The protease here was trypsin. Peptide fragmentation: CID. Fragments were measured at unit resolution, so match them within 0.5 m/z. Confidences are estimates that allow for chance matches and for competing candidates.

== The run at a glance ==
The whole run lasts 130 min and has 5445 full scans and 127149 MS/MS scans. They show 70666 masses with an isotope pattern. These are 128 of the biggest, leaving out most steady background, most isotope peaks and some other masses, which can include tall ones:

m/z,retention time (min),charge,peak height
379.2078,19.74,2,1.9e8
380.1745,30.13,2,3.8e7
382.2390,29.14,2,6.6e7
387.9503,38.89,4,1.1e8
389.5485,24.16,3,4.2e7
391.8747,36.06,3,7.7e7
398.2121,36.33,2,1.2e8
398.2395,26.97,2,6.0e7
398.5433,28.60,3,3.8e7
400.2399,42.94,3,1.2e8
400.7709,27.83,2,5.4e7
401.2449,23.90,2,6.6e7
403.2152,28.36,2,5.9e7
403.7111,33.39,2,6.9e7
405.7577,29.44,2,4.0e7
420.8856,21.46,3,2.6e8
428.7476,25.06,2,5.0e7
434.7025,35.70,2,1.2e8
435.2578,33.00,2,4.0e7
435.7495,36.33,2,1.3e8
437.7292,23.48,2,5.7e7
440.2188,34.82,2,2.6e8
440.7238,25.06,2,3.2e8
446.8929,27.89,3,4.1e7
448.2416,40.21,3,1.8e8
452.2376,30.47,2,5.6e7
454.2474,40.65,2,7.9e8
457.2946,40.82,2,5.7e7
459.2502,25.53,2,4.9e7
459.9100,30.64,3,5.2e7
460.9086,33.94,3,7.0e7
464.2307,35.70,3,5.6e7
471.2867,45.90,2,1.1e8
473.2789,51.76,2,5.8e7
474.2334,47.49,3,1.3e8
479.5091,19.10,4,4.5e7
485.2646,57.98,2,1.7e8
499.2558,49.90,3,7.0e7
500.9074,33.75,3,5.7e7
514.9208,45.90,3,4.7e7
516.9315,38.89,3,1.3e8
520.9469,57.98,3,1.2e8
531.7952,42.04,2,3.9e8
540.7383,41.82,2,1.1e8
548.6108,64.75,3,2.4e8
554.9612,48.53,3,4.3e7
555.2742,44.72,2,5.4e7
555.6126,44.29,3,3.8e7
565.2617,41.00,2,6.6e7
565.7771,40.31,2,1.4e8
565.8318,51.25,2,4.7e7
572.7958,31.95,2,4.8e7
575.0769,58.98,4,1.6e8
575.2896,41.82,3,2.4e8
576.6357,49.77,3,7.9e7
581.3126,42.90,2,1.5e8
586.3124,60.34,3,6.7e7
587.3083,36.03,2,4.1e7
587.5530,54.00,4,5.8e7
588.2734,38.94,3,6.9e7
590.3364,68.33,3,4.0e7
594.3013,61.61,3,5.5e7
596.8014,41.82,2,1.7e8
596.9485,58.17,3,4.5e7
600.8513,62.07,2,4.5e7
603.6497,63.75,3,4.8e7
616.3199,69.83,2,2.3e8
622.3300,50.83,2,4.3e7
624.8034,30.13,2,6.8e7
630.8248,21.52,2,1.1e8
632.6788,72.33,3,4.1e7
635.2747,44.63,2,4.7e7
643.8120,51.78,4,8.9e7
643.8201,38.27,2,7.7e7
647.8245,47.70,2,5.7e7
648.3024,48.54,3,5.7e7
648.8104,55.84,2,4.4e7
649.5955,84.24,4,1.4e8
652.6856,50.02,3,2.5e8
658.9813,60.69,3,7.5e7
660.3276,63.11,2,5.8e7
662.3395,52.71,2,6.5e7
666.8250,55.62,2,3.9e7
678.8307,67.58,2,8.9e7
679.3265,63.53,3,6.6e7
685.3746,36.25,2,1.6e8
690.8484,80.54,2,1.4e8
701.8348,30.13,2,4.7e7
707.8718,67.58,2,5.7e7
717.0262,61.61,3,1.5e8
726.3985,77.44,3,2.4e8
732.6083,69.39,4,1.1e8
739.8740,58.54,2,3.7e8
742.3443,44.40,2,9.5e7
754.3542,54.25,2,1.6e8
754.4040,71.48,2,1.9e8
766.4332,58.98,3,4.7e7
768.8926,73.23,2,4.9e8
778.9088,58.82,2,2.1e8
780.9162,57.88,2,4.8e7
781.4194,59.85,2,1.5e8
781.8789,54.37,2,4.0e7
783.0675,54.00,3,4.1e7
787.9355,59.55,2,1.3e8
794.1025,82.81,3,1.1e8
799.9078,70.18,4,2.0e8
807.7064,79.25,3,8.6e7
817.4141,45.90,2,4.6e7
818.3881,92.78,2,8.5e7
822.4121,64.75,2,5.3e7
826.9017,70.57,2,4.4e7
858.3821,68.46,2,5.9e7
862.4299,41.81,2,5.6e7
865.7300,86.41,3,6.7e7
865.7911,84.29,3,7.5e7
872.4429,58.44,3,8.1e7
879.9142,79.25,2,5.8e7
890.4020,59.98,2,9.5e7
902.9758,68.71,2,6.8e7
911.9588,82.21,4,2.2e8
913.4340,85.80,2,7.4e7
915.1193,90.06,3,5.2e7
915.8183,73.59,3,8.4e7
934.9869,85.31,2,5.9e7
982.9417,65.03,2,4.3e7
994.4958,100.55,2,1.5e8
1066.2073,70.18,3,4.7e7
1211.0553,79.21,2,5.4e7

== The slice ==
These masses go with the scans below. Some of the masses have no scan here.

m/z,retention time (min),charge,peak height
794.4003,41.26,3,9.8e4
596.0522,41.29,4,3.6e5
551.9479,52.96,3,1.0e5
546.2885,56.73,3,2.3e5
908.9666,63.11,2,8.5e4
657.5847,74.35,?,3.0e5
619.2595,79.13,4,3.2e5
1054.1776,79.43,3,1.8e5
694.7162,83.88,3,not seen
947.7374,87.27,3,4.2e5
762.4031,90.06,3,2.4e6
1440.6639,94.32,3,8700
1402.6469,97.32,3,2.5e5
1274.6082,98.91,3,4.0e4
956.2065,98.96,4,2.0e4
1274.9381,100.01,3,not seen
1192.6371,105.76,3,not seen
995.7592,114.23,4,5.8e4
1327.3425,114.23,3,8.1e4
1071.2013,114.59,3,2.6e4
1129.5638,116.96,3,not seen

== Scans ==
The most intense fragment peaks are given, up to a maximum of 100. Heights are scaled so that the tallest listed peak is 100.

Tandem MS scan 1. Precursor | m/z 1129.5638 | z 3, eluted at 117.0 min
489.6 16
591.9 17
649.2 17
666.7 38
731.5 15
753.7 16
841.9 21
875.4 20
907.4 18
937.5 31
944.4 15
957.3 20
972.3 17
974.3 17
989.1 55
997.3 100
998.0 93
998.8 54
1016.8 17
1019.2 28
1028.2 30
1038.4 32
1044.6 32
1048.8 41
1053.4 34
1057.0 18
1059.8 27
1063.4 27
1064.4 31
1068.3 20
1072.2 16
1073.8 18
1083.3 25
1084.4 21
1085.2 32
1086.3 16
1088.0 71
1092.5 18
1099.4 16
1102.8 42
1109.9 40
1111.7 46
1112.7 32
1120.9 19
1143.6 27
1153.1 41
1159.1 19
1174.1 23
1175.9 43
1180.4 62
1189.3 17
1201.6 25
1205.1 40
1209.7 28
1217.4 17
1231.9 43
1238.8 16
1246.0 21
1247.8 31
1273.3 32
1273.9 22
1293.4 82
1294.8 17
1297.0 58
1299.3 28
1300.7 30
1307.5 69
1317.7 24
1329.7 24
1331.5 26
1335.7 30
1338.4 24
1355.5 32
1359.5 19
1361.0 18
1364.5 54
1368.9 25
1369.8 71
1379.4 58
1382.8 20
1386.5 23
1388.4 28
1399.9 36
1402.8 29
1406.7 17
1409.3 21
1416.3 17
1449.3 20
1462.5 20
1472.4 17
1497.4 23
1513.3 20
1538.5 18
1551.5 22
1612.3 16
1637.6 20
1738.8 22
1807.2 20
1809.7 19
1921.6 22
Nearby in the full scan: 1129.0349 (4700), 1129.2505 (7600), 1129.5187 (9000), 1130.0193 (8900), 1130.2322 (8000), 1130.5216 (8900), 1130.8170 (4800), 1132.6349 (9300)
Rank 1: unassigned

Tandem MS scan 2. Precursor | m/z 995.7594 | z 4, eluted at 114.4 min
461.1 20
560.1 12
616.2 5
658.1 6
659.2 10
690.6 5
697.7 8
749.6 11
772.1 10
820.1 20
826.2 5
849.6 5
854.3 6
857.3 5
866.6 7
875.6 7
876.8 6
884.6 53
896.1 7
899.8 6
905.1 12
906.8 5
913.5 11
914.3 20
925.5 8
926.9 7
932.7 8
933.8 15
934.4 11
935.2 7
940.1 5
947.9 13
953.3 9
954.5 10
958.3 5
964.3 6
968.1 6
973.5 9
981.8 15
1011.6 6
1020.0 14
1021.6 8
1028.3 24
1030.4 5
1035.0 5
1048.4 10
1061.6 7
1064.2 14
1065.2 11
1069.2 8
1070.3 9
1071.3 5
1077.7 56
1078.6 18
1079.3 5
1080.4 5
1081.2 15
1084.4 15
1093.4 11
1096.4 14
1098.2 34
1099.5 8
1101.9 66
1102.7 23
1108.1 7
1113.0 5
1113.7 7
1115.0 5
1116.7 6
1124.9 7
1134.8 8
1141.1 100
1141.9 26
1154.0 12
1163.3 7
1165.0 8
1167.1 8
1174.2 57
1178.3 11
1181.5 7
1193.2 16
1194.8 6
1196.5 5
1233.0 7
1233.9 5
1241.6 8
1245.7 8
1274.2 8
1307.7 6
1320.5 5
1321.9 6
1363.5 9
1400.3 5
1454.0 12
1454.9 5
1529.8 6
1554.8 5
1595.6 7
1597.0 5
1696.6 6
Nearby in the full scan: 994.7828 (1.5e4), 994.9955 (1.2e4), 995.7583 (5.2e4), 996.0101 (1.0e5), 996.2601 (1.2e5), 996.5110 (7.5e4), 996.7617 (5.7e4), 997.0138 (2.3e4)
Rank 1: VFQSNANYAENFIQSIVSTVEPALRQEATLVVGGDGR
Posterior probability: 90%
Ions assigned:
mz,ion
1077.7,y21++
884.6,y17++
1098.2,b20-H2O++
1028.3,y20++
461.1,y5
820.1,y16++
933.8,y18++
1096.4,a10
560.1,y6
659.2,y7
1241.6,y24++

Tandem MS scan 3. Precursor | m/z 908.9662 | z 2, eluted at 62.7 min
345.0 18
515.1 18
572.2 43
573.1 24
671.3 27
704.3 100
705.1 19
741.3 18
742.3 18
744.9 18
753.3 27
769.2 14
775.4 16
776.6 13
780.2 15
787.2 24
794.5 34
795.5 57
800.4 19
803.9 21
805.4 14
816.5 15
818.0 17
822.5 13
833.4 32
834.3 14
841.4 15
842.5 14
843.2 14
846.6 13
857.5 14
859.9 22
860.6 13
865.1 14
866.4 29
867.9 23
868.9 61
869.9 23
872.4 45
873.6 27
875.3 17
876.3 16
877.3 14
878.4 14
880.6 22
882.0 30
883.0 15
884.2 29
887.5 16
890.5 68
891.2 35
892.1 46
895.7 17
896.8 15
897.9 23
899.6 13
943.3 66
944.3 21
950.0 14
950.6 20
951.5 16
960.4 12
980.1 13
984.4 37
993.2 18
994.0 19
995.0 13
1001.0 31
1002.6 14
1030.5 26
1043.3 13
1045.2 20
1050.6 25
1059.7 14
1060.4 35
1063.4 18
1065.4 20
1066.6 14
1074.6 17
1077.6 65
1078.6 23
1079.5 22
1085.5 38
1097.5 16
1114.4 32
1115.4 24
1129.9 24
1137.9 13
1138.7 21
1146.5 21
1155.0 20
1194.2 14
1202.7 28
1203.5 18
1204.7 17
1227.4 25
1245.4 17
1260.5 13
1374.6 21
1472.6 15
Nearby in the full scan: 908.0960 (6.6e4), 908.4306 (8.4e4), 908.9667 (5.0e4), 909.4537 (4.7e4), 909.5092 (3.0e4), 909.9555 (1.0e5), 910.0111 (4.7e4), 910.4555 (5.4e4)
Rank 1: SEILDTQETEVGGLGLR
Posterior probability: 90%
Ions assigned:
mz,ion
572.2,y6
671.3,y7
1030.5,y10
1227.4,b11-H2O
787.2,b7
1146.5,b10
1374.6,y13
800.4,y8
515.1,y5
345.0,y3
1245.4,b11
1472.6,b14
769.2,b7-H2O

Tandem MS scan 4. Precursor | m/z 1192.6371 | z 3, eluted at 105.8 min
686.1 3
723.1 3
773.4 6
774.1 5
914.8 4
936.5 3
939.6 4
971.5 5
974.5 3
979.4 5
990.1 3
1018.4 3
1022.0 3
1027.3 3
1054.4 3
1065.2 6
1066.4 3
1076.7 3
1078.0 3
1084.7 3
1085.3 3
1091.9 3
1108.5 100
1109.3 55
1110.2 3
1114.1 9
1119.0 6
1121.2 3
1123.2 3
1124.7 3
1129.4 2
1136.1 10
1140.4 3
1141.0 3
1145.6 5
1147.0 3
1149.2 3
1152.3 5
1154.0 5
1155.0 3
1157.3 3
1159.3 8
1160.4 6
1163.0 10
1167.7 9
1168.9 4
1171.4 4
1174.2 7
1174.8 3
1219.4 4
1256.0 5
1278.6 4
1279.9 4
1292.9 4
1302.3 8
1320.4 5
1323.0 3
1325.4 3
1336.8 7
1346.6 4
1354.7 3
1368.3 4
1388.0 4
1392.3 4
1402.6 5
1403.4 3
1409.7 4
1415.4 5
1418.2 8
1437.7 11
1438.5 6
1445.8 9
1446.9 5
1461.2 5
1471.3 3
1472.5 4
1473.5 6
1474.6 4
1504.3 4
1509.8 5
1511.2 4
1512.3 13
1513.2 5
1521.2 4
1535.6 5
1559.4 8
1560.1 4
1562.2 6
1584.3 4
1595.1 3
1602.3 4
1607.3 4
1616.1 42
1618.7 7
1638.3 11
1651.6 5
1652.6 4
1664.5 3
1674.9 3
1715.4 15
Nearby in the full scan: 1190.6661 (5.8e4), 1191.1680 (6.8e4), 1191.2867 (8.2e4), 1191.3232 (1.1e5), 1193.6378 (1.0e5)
Rank 1: NILLVPIAFTSDHIETLYELDIEYSQVLAQK
Posterior probability: 99%
Ions assigned:
mz,ion
1616.1,b28++
1715.4,b30++
1512.3,y26++
1445.8,b25++
773.4,y7
936.5,y8

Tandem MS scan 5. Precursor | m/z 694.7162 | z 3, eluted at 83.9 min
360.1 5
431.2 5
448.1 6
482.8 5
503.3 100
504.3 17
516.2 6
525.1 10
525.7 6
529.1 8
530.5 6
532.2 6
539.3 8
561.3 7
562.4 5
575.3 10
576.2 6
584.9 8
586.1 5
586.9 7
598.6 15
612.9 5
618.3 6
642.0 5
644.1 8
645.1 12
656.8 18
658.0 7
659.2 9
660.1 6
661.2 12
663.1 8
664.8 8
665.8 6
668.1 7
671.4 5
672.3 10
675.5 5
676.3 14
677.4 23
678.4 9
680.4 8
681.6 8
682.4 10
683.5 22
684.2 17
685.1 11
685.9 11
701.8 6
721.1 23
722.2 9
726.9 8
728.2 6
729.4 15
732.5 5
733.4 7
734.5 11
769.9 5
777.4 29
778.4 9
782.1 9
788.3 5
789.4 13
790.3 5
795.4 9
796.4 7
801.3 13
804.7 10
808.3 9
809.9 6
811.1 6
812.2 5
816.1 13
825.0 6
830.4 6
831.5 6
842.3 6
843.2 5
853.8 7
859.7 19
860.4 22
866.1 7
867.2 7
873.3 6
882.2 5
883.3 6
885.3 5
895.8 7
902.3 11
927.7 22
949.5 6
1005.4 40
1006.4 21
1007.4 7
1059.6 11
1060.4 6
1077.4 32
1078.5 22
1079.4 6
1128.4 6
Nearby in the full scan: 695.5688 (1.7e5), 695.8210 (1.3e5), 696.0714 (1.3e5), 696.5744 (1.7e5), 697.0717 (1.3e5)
Rank 1: LDGNEIKPPIPIDLVACFK
Posterior probability: 99%
Ions assigned:
mz,ion
503.3,y9++
1005.4,y9
1077.4,b10
777.4,y14++ or y7-H2O
721.1,y13++
927.7,y17++
1078.5,b10 iso1
1006.4,y9 iso1
656.8,y12++
1059.6,b10-H2O
808.3,b15++
795.4,y7
680.4,y6
529.1,b5

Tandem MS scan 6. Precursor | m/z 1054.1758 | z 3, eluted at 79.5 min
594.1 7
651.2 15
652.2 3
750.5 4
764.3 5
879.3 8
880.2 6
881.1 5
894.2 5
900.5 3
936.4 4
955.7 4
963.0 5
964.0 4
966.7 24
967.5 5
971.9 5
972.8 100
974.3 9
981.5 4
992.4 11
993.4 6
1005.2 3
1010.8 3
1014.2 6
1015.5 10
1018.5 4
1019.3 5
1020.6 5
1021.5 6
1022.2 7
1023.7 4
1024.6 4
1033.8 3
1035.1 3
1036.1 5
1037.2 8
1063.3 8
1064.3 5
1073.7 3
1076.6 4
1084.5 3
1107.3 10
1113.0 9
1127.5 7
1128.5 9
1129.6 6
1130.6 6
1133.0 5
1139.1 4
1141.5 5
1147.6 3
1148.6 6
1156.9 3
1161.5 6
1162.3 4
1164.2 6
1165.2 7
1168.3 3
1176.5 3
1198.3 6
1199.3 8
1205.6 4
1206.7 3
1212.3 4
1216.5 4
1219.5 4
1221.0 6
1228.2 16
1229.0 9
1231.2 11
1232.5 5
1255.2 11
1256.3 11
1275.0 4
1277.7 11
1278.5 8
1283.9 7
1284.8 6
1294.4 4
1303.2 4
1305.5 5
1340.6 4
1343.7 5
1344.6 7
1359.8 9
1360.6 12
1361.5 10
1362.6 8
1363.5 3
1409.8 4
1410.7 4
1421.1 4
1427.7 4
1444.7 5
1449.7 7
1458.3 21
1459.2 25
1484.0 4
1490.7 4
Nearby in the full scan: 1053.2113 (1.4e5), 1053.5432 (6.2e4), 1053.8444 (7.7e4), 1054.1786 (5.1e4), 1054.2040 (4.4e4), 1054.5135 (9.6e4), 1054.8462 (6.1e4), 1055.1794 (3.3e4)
Rank 1: MLPTYVC(cam)ATPDGTEKGDFLALDLGGTNFR isolated at M+1
Posterior probability: 90%
Ions assigned:
mz,ion
972.8,y27+++
1458.3,y27++
1228.2,y23++
651.2,y6
992.4,y9
1277.7,y24++
1255.2,b23++
974.3,y9-H2O
1063.3,y10
1037.2,b9
879.3,y8
594.1,y5
993.4,y9 iso1
880.2,y8 iso1
764.3,y7
1064.3,y10 iso1
936.4,b8
1176.5,y11
652.2,y6 iso1

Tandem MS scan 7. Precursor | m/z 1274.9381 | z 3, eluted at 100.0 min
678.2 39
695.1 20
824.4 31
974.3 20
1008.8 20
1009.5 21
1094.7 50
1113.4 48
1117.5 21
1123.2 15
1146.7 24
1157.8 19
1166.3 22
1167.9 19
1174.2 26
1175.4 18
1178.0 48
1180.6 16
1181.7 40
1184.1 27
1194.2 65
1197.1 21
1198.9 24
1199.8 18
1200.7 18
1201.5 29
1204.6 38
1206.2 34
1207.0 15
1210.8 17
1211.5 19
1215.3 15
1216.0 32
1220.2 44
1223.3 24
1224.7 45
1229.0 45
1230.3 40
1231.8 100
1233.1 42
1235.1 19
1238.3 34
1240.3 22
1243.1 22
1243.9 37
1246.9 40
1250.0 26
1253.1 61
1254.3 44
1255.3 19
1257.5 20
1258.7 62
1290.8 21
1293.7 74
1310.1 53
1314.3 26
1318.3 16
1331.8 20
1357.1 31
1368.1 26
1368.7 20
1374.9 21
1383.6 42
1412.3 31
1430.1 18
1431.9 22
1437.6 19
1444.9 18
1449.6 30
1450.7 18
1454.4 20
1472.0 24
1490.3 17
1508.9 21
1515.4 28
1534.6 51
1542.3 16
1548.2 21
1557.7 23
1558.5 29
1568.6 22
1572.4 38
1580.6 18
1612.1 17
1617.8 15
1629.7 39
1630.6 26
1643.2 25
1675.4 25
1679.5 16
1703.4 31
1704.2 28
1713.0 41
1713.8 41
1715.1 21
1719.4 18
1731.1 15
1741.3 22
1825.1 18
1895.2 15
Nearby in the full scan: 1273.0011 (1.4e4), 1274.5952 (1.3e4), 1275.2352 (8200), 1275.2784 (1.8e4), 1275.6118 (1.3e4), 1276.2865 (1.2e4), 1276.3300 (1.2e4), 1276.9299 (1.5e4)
Rank 1: N(deam)PWPNVDAHSGVLLQYYGMTEMNYYTVLFGVSR
Posterior probability: 40%
Alternatives: NPWPN(deam)VDAHSGVLLQYYGMTEMNYYTVLFGVSR 30%
Localization is not certain.
Ions assigned (first sequence):
mz,ion
1253.1,b22++
1310.1,b23++
1713.0,y30++
678.2,y6
1629.7,b15 or b28++
1204.6,y10
824.4,b7
1703.4,b29++
1449.6,y12
1557.7,y27++
1257.5,b12-H2O
1825.1,b32++
1450.7,y12 iso1
1123.2,b20++

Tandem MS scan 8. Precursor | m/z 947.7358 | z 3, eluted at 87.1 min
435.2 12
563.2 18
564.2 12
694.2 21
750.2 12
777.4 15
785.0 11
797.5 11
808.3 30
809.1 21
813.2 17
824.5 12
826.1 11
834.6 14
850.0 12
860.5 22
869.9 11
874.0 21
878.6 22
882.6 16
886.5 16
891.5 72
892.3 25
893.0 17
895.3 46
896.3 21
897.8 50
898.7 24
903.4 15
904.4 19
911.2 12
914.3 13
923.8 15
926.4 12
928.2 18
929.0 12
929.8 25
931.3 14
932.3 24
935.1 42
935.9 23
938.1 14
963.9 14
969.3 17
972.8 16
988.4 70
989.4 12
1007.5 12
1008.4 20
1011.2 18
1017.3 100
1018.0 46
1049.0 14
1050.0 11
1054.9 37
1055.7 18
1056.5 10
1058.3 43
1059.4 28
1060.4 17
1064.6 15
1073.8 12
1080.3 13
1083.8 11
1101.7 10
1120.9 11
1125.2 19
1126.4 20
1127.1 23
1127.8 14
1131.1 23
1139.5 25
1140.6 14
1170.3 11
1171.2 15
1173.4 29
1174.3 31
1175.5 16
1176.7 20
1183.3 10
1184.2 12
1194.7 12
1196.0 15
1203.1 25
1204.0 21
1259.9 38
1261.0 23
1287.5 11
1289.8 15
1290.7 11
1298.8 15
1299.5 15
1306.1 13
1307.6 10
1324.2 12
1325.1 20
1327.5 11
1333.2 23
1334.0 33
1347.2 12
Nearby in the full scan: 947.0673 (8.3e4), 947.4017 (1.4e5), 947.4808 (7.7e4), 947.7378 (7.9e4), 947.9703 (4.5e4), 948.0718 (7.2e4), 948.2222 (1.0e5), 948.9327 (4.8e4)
Rank 1: SHCAEPFTEYWTCLDYSNMQLFR
Posterior probability: 60%
Ions assigned:
mz,ion
1017.3,b17++
895.3,y7
1058.3,y8
1334.0,b22++
808.3,y6
1173.4,y9
1059.4,y8 iso1
694.2,y5
896.3,y7 iso1
563.2,y4
435.2,y3

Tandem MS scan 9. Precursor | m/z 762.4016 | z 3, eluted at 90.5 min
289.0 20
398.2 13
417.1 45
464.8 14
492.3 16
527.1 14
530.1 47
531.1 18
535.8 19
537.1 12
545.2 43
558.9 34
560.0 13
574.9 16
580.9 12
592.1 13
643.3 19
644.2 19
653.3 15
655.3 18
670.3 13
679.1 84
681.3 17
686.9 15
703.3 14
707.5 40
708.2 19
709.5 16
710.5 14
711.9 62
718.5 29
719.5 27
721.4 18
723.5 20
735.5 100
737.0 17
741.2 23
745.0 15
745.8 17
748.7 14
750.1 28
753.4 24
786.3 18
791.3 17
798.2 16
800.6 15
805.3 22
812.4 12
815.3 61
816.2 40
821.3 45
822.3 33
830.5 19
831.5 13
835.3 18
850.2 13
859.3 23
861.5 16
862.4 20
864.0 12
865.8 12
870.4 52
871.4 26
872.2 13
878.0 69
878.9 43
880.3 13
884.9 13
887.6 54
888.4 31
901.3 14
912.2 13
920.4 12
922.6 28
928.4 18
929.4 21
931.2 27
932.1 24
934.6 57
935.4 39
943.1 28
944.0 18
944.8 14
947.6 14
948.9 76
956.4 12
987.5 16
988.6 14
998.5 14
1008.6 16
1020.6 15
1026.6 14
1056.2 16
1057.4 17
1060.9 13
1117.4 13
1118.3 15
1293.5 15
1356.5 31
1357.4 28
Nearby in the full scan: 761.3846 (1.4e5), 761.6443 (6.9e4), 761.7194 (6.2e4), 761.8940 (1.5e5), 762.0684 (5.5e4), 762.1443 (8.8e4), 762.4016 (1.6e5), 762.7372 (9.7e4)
Rank 1: VGIGAFPTEQINEIGDLLQNR isolated at M+1
Posterior probability: 90%
Ions assigned:
mz,ion
735.5,b14++
679.1,b13++
878.0,b17++
815.3,y7
934.6,b18++
870.4,y15++
530.1,y4
417.1,y3
821.3,b16++
545.2,b6
816.2,y7 iso1
1356.5,b13
1357.4,b13 iso1
741.2,y6-NH3
289.0,y2
643.3,y5
531.1,y4 iso1
928.4,y8
1057.4,y9
527.1,b6-H2O
998.5,b19++
464.8,y8++
398.2,b5

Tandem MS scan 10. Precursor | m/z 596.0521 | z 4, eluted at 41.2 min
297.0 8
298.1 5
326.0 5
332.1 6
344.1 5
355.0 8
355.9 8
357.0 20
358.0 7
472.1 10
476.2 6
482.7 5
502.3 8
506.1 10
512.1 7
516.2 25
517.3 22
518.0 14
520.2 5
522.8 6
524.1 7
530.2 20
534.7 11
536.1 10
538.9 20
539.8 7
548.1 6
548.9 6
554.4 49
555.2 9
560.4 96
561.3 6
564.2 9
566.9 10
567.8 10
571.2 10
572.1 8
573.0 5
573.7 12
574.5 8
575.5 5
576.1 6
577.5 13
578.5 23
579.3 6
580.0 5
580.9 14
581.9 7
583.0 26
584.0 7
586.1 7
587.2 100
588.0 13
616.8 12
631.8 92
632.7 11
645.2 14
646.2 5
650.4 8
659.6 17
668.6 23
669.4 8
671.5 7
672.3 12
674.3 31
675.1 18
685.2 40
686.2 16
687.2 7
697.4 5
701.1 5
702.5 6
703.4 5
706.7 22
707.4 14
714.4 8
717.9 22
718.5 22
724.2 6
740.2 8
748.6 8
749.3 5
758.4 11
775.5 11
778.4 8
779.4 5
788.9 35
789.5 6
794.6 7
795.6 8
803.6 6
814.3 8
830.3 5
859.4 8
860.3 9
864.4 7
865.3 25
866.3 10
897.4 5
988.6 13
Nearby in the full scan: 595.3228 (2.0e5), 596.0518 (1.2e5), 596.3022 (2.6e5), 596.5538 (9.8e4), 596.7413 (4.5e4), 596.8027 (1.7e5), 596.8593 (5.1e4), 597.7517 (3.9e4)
Rank 1: QTMQVDEHARPQTTLEQLQK
Posterior probability: 90%
Ions assigned:
mz,ion
560.4,y14+++
631.8,y16+++
685.2,b6-H2O
674.3,y17+++
516.2,y4
686.2,b6-H2O iso1
645.2,y5
988.6,b17-H2O++
775.5,y13++
758.4,y6
571.2,b5-NH3
646.2,y5 iso1

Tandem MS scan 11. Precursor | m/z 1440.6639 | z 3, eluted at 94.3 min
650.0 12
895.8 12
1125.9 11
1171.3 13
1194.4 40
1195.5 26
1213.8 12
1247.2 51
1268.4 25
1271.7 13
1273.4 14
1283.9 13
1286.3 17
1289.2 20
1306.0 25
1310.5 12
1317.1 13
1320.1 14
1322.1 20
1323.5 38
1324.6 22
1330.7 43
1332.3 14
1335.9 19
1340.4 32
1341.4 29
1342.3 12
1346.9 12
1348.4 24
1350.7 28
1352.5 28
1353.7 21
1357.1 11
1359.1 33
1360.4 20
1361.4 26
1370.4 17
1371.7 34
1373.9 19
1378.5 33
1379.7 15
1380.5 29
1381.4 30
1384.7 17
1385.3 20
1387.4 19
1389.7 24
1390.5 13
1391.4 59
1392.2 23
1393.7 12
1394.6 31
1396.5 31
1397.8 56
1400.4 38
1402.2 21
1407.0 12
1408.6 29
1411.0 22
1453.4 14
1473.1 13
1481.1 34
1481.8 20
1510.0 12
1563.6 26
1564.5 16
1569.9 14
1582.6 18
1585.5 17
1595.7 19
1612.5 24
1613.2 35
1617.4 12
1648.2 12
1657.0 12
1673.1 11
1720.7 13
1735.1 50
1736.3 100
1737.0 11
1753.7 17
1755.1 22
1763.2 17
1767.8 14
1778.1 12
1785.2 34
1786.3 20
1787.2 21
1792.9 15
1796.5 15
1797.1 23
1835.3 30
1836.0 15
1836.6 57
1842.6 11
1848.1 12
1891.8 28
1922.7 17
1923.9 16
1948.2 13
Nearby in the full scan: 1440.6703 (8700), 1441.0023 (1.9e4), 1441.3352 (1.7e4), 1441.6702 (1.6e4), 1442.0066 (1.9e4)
Rank 1: DYWTYHGSFTTPPC(cam)EEC(cam)IVWLLLKEPMTVSSDQMAK
Posterior probability: 90%
Ions assigned:
mz,ion
1194.4,y11
1323.5,y12
1481.1,y25++
1378.5,b22++
1195.5,y11 iso1
1563.6,b25++
1324.6,y12 iso1
1322.1,b21++
1582.6,y27++
1796.5,y31++
1842.6,b15

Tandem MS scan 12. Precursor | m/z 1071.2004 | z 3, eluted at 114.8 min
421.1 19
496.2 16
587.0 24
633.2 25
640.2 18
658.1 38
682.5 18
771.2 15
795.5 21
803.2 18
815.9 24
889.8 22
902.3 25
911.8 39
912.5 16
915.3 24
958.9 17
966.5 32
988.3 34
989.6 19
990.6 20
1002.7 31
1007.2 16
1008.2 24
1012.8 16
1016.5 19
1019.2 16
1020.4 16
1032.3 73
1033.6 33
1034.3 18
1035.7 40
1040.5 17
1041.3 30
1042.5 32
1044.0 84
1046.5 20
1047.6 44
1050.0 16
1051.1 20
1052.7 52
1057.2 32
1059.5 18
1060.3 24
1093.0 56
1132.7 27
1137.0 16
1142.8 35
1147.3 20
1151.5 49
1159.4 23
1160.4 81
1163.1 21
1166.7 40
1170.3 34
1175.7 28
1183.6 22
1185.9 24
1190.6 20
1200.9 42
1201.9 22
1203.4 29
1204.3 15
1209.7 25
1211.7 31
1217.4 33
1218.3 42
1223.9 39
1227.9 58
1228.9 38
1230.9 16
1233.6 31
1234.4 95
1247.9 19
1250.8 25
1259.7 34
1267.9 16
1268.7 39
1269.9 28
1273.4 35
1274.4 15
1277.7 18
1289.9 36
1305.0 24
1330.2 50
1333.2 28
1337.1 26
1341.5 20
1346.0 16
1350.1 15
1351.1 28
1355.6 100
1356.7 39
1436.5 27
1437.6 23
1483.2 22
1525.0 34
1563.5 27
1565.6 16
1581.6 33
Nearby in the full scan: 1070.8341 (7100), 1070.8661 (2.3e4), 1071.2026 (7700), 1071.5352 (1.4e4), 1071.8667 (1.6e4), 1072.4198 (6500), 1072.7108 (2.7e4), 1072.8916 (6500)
Rank 1: SVC(cam)ETVLMDFDALVQAQTGLGTAAVIVMDR isolated at M+1
Posterior probability: 25%
Ions assigned:
mz,ion
1289.9,b25++
1033.6,b19++
1211.7,y23++
633.2,y5
815.9,y16++
421.1,y3
1346.0,b26++

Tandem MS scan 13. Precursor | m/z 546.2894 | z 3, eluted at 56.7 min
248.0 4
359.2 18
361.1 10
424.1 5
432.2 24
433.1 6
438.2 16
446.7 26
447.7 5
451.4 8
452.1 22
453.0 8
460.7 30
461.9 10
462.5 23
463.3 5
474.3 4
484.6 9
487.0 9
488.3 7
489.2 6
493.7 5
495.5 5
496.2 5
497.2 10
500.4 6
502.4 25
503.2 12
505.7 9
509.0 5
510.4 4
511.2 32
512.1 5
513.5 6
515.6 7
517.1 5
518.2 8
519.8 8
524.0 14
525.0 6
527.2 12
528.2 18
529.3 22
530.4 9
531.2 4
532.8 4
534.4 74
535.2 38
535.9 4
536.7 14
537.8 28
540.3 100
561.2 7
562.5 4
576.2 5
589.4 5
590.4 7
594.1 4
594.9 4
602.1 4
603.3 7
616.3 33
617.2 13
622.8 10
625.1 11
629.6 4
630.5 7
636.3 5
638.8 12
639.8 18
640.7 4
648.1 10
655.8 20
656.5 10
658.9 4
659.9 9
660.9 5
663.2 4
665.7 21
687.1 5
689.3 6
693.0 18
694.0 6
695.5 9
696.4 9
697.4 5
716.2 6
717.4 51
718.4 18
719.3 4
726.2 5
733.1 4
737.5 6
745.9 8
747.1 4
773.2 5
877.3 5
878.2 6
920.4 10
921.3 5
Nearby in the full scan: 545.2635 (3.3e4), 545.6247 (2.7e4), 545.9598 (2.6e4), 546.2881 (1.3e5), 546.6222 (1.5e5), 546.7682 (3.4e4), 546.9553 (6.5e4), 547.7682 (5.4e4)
Rank 1: YAHMVNGFTALALTK
Posterior probability: 99%
Ions assigned:
mz,ion
540.3,parent-H2O+++
717.4,y7
616.3,y6
511.2,b9++
460.7,b8++
432.2,y4
718.4,y7 iso1
359.2,y7++
617.2,y6 iso1
638.8,b12++
920.4,b8
361.1,y3
695.5,b13++
518.2,y10++
745.9,b14++
433.1,y4 iso1
716.2,b6
773.2,b7
248.0,y2
602.1,b5

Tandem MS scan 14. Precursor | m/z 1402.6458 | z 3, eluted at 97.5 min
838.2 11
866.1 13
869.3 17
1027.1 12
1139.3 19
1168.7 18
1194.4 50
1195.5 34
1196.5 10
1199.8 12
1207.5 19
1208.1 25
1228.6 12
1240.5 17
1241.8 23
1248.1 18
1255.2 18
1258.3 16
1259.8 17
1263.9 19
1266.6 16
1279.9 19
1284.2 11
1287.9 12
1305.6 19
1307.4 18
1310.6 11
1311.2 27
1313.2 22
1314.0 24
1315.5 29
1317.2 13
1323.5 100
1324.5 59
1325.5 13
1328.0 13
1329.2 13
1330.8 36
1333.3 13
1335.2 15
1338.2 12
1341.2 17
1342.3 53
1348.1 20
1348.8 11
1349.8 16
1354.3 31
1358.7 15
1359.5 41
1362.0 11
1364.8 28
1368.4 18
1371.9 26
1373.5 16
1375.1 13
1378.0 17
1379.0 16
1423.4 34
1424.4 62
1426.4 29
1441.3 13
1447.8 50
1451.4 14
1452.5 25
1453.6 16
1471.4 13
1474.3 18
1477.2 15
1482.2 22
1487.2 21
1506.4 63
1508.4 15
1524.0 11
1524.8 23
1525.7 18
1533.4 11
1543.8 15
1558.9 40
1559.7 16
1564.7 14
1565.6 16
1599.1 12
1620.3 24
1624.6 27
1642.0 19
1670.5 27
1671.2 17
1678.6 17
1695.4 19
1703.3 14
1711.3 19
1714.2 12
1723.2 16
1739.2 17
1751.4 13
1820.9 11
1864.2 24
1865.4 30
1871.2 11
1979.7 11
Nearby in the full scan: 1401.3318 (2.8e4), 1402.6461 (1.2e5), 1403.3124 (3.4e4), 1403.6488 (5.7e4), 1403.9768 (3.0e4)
Compared with scan 11, this peptide measures about 114.05 Da lighter. The peaks in common include scan 11's y11 and y12. Shifted by that mass, divided by the ion's charge: that scan's b25++ to 1506.4, y25++ to 1424.4, y31++ to 1739.2.
Rank 1: DYWTYHGSFTTPPCEECIVWLLLKEPMTVSSDQMAK
Posterior probability: 90%
Ions assigned:
mz,ion
1323.5,y12
1506.4,b25++
1424.4,y25++
1324.5,y12 iso1
1194.4,y11
1359.5,b11
1195.5,y11 iso1
1354.3,b35+++
1739.2,y31++
1671.2,b28++ or y30++
1240.5,b10-H2O
1378.0,b23++
1565.6,y14 iso1
1451.4,y13
1564.7,y14
1820.9,y32++

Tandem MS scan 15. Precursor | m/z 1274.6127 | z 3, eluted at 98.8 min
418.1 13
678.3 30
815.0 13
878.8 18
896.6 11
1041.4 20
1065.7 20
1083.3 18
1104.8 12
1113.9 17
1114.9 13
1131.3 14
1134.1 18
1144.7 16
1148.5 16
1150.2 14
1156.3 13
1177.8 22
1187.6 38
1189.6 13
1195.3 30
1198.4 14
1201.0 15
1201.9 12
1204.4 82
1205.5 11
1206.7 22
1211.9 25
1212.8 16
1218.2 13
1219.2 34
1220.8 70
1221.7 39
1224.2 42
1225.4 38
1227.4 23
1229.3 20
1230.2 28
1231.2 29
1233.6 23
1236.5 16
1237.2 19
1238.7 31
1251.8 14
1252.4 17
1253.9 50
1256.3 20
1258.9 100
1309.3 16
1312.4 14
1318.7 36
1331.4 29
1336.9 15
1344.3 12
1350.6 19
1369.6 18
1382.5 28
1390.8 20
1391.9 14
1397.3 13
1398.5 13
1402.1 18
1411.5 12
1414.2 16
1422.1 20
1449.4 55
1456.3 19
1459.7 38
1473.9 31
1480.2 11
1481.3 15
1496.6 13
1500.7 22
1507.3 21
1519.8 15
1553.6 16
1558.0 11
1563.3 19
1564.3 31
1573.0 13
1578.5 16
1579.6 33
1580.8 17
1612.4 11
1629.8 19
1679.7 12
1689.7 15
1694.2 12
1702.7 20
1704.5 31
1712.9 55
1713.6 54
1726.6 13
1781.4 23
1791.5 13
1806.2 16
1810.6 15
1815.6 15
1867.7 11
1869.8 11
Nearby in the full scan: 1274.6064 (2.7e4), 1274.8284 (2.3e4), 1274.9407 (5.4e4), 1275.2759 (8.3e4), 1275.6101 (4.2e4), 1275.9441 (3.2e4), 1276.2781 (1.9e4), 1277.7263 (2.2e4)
Rank 1: NPWPNVDAHSGVLLQYYGMTEMNYYTVLFGVSR
Posterior probability: 99%
Ions assigned:
mz,ion
1204.4,y10
1712.9,y30++
1449.4,y12
1318.7,y11
678.3,y6
1500.7,b14
1041.4,y9
1702.7,b29++
1369.6,b13-H2O
1252.4,b22++
1578.5,y13
1806.2,y31++
1810.6,y15
815.0,b15++
418.1,y4
1573.0,b27++
1218.2,y20++
1679.7,y14
1867.7,y16
1205.5,y10 iso1
1558.0,y27++
896.6,b16++

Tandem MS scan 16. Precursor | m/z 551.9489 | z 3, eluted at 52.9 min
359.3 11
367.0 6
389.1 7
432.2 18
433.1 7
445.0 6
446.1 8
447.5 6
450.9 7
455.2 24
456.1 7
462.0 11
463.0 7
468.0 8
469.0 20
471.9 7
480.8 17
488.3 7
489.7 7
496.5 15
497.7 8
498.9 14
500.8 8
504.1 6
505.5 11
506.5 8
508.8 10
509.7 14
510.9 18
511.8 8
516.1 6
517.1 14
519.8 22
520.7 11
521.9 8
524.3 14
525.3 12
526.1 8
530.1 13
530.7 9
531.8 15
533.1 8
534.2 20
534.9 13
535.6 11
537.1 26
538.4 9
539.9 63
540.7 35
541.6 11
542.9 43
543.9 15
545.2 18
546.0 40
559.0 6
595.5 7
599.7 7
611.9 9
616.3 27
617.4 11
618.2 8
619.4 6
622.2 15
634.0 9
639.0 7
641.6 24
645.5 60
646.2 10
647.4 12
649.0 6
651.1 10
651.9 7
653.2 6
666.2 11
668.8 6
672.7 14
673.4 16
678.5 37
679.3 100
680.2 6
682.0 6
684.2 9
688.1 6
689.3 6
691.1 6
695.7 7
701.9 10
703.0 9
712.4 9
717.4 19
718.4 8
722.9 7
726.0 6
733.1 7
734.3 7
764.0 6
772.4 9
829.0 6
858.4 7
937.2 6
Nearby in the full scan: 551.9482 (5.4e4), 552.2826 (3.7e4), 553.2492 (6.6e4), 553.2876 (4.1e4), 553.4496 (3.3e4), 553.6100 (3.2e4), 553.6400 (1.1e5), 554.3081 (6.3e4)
Against scan 13, the neutral mass is about 16.98 Da heavier. Recurring here: that scan's y4, y6, y7 and y7++. Moved by the same mass, divided by the ion's charge: that scan's b6 to 733.1, b8 to 937.2, b8++ to 469.0, b9++ to 519.8, b12++ to 647.4.
Rank 1: YAHM(ox)VN(deam)GFTALALTK
Posterior probability: 95%
Ions assigned:
mz,ion
546.0,parent-H2O+++
616.3,y6
519.8,b9++
469.0,b8++
717.4,y7
545.2,y5
432.2,y4
647.4,b12++
617.4,y6 iso1
359.3,y7++
611.9,b11++
718.4,y7 iso1
733.1,b6
433.1,y4 iso1
937.2,b8

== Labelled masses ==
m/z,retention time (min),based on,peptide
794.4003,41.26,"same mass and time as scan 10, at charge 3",QTMQVDEHARPQTTLEQLQK
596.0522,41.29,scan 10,QTMQVDEHARPQTTLEQLQK
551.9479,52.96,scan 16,YAHM(ox)VN(deam)GFTALALTK
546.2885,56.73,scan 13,YAHMVNGFTALALTK
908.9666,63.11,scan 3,SEILDTQETEVGGLGLR
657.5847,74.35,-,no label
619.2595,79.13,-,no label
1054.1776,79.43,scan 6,MLPTYVC(cam)ATPDGTEKGDFLALDLGGTNFR isolated at M+1
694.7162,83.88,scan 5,LDGNEIKPPIPIDLVACFK
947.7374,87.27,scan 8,SHCAEPFTEYWTCLDYSNMQLFR (uncertain)
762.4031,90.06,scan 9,VGIGAFPTEQINEIGDLLQNR isolated at M+1
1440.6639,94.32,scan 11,DYWTYHGSFTTPPC(cam)EEC(cam)IVWLLLKEPMTVSSDQMAK
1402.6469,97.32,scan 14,DYWTYHGSFTTPPCEECIVWLLLKEPMTVSSDQMAK
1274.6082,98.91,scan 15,NPWPNVDAHSGVLLQYYGMTEMNYYTVLFGVSR
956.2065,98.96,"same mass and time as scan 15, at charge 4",NPWPNVDAHSGVLLQYYGMTEMNYYTVLFGVSR
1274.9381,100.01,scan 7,N(deam)PWPNVDAHSGVLLQYYGMTEMNYYTVLFGVSR (only a guess)
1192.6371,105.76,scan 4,NILLVPIAFTSDHIETLYELDIEYSQVLAQK
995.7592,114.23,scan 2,VFQSNANYAENFIQSIVSTVEPALRQEATLVVGGDGR
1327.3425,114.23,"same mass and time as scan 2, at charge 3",VFQSNANYAENFIQSIVSTVEPALRQEATLVVGGDGR
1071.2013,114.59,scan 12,SVC(cam)ETVLMDFDALVQAQTGLGTAAVIVMDR isolated at M+1 (only a guess)
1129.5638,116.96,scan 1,no label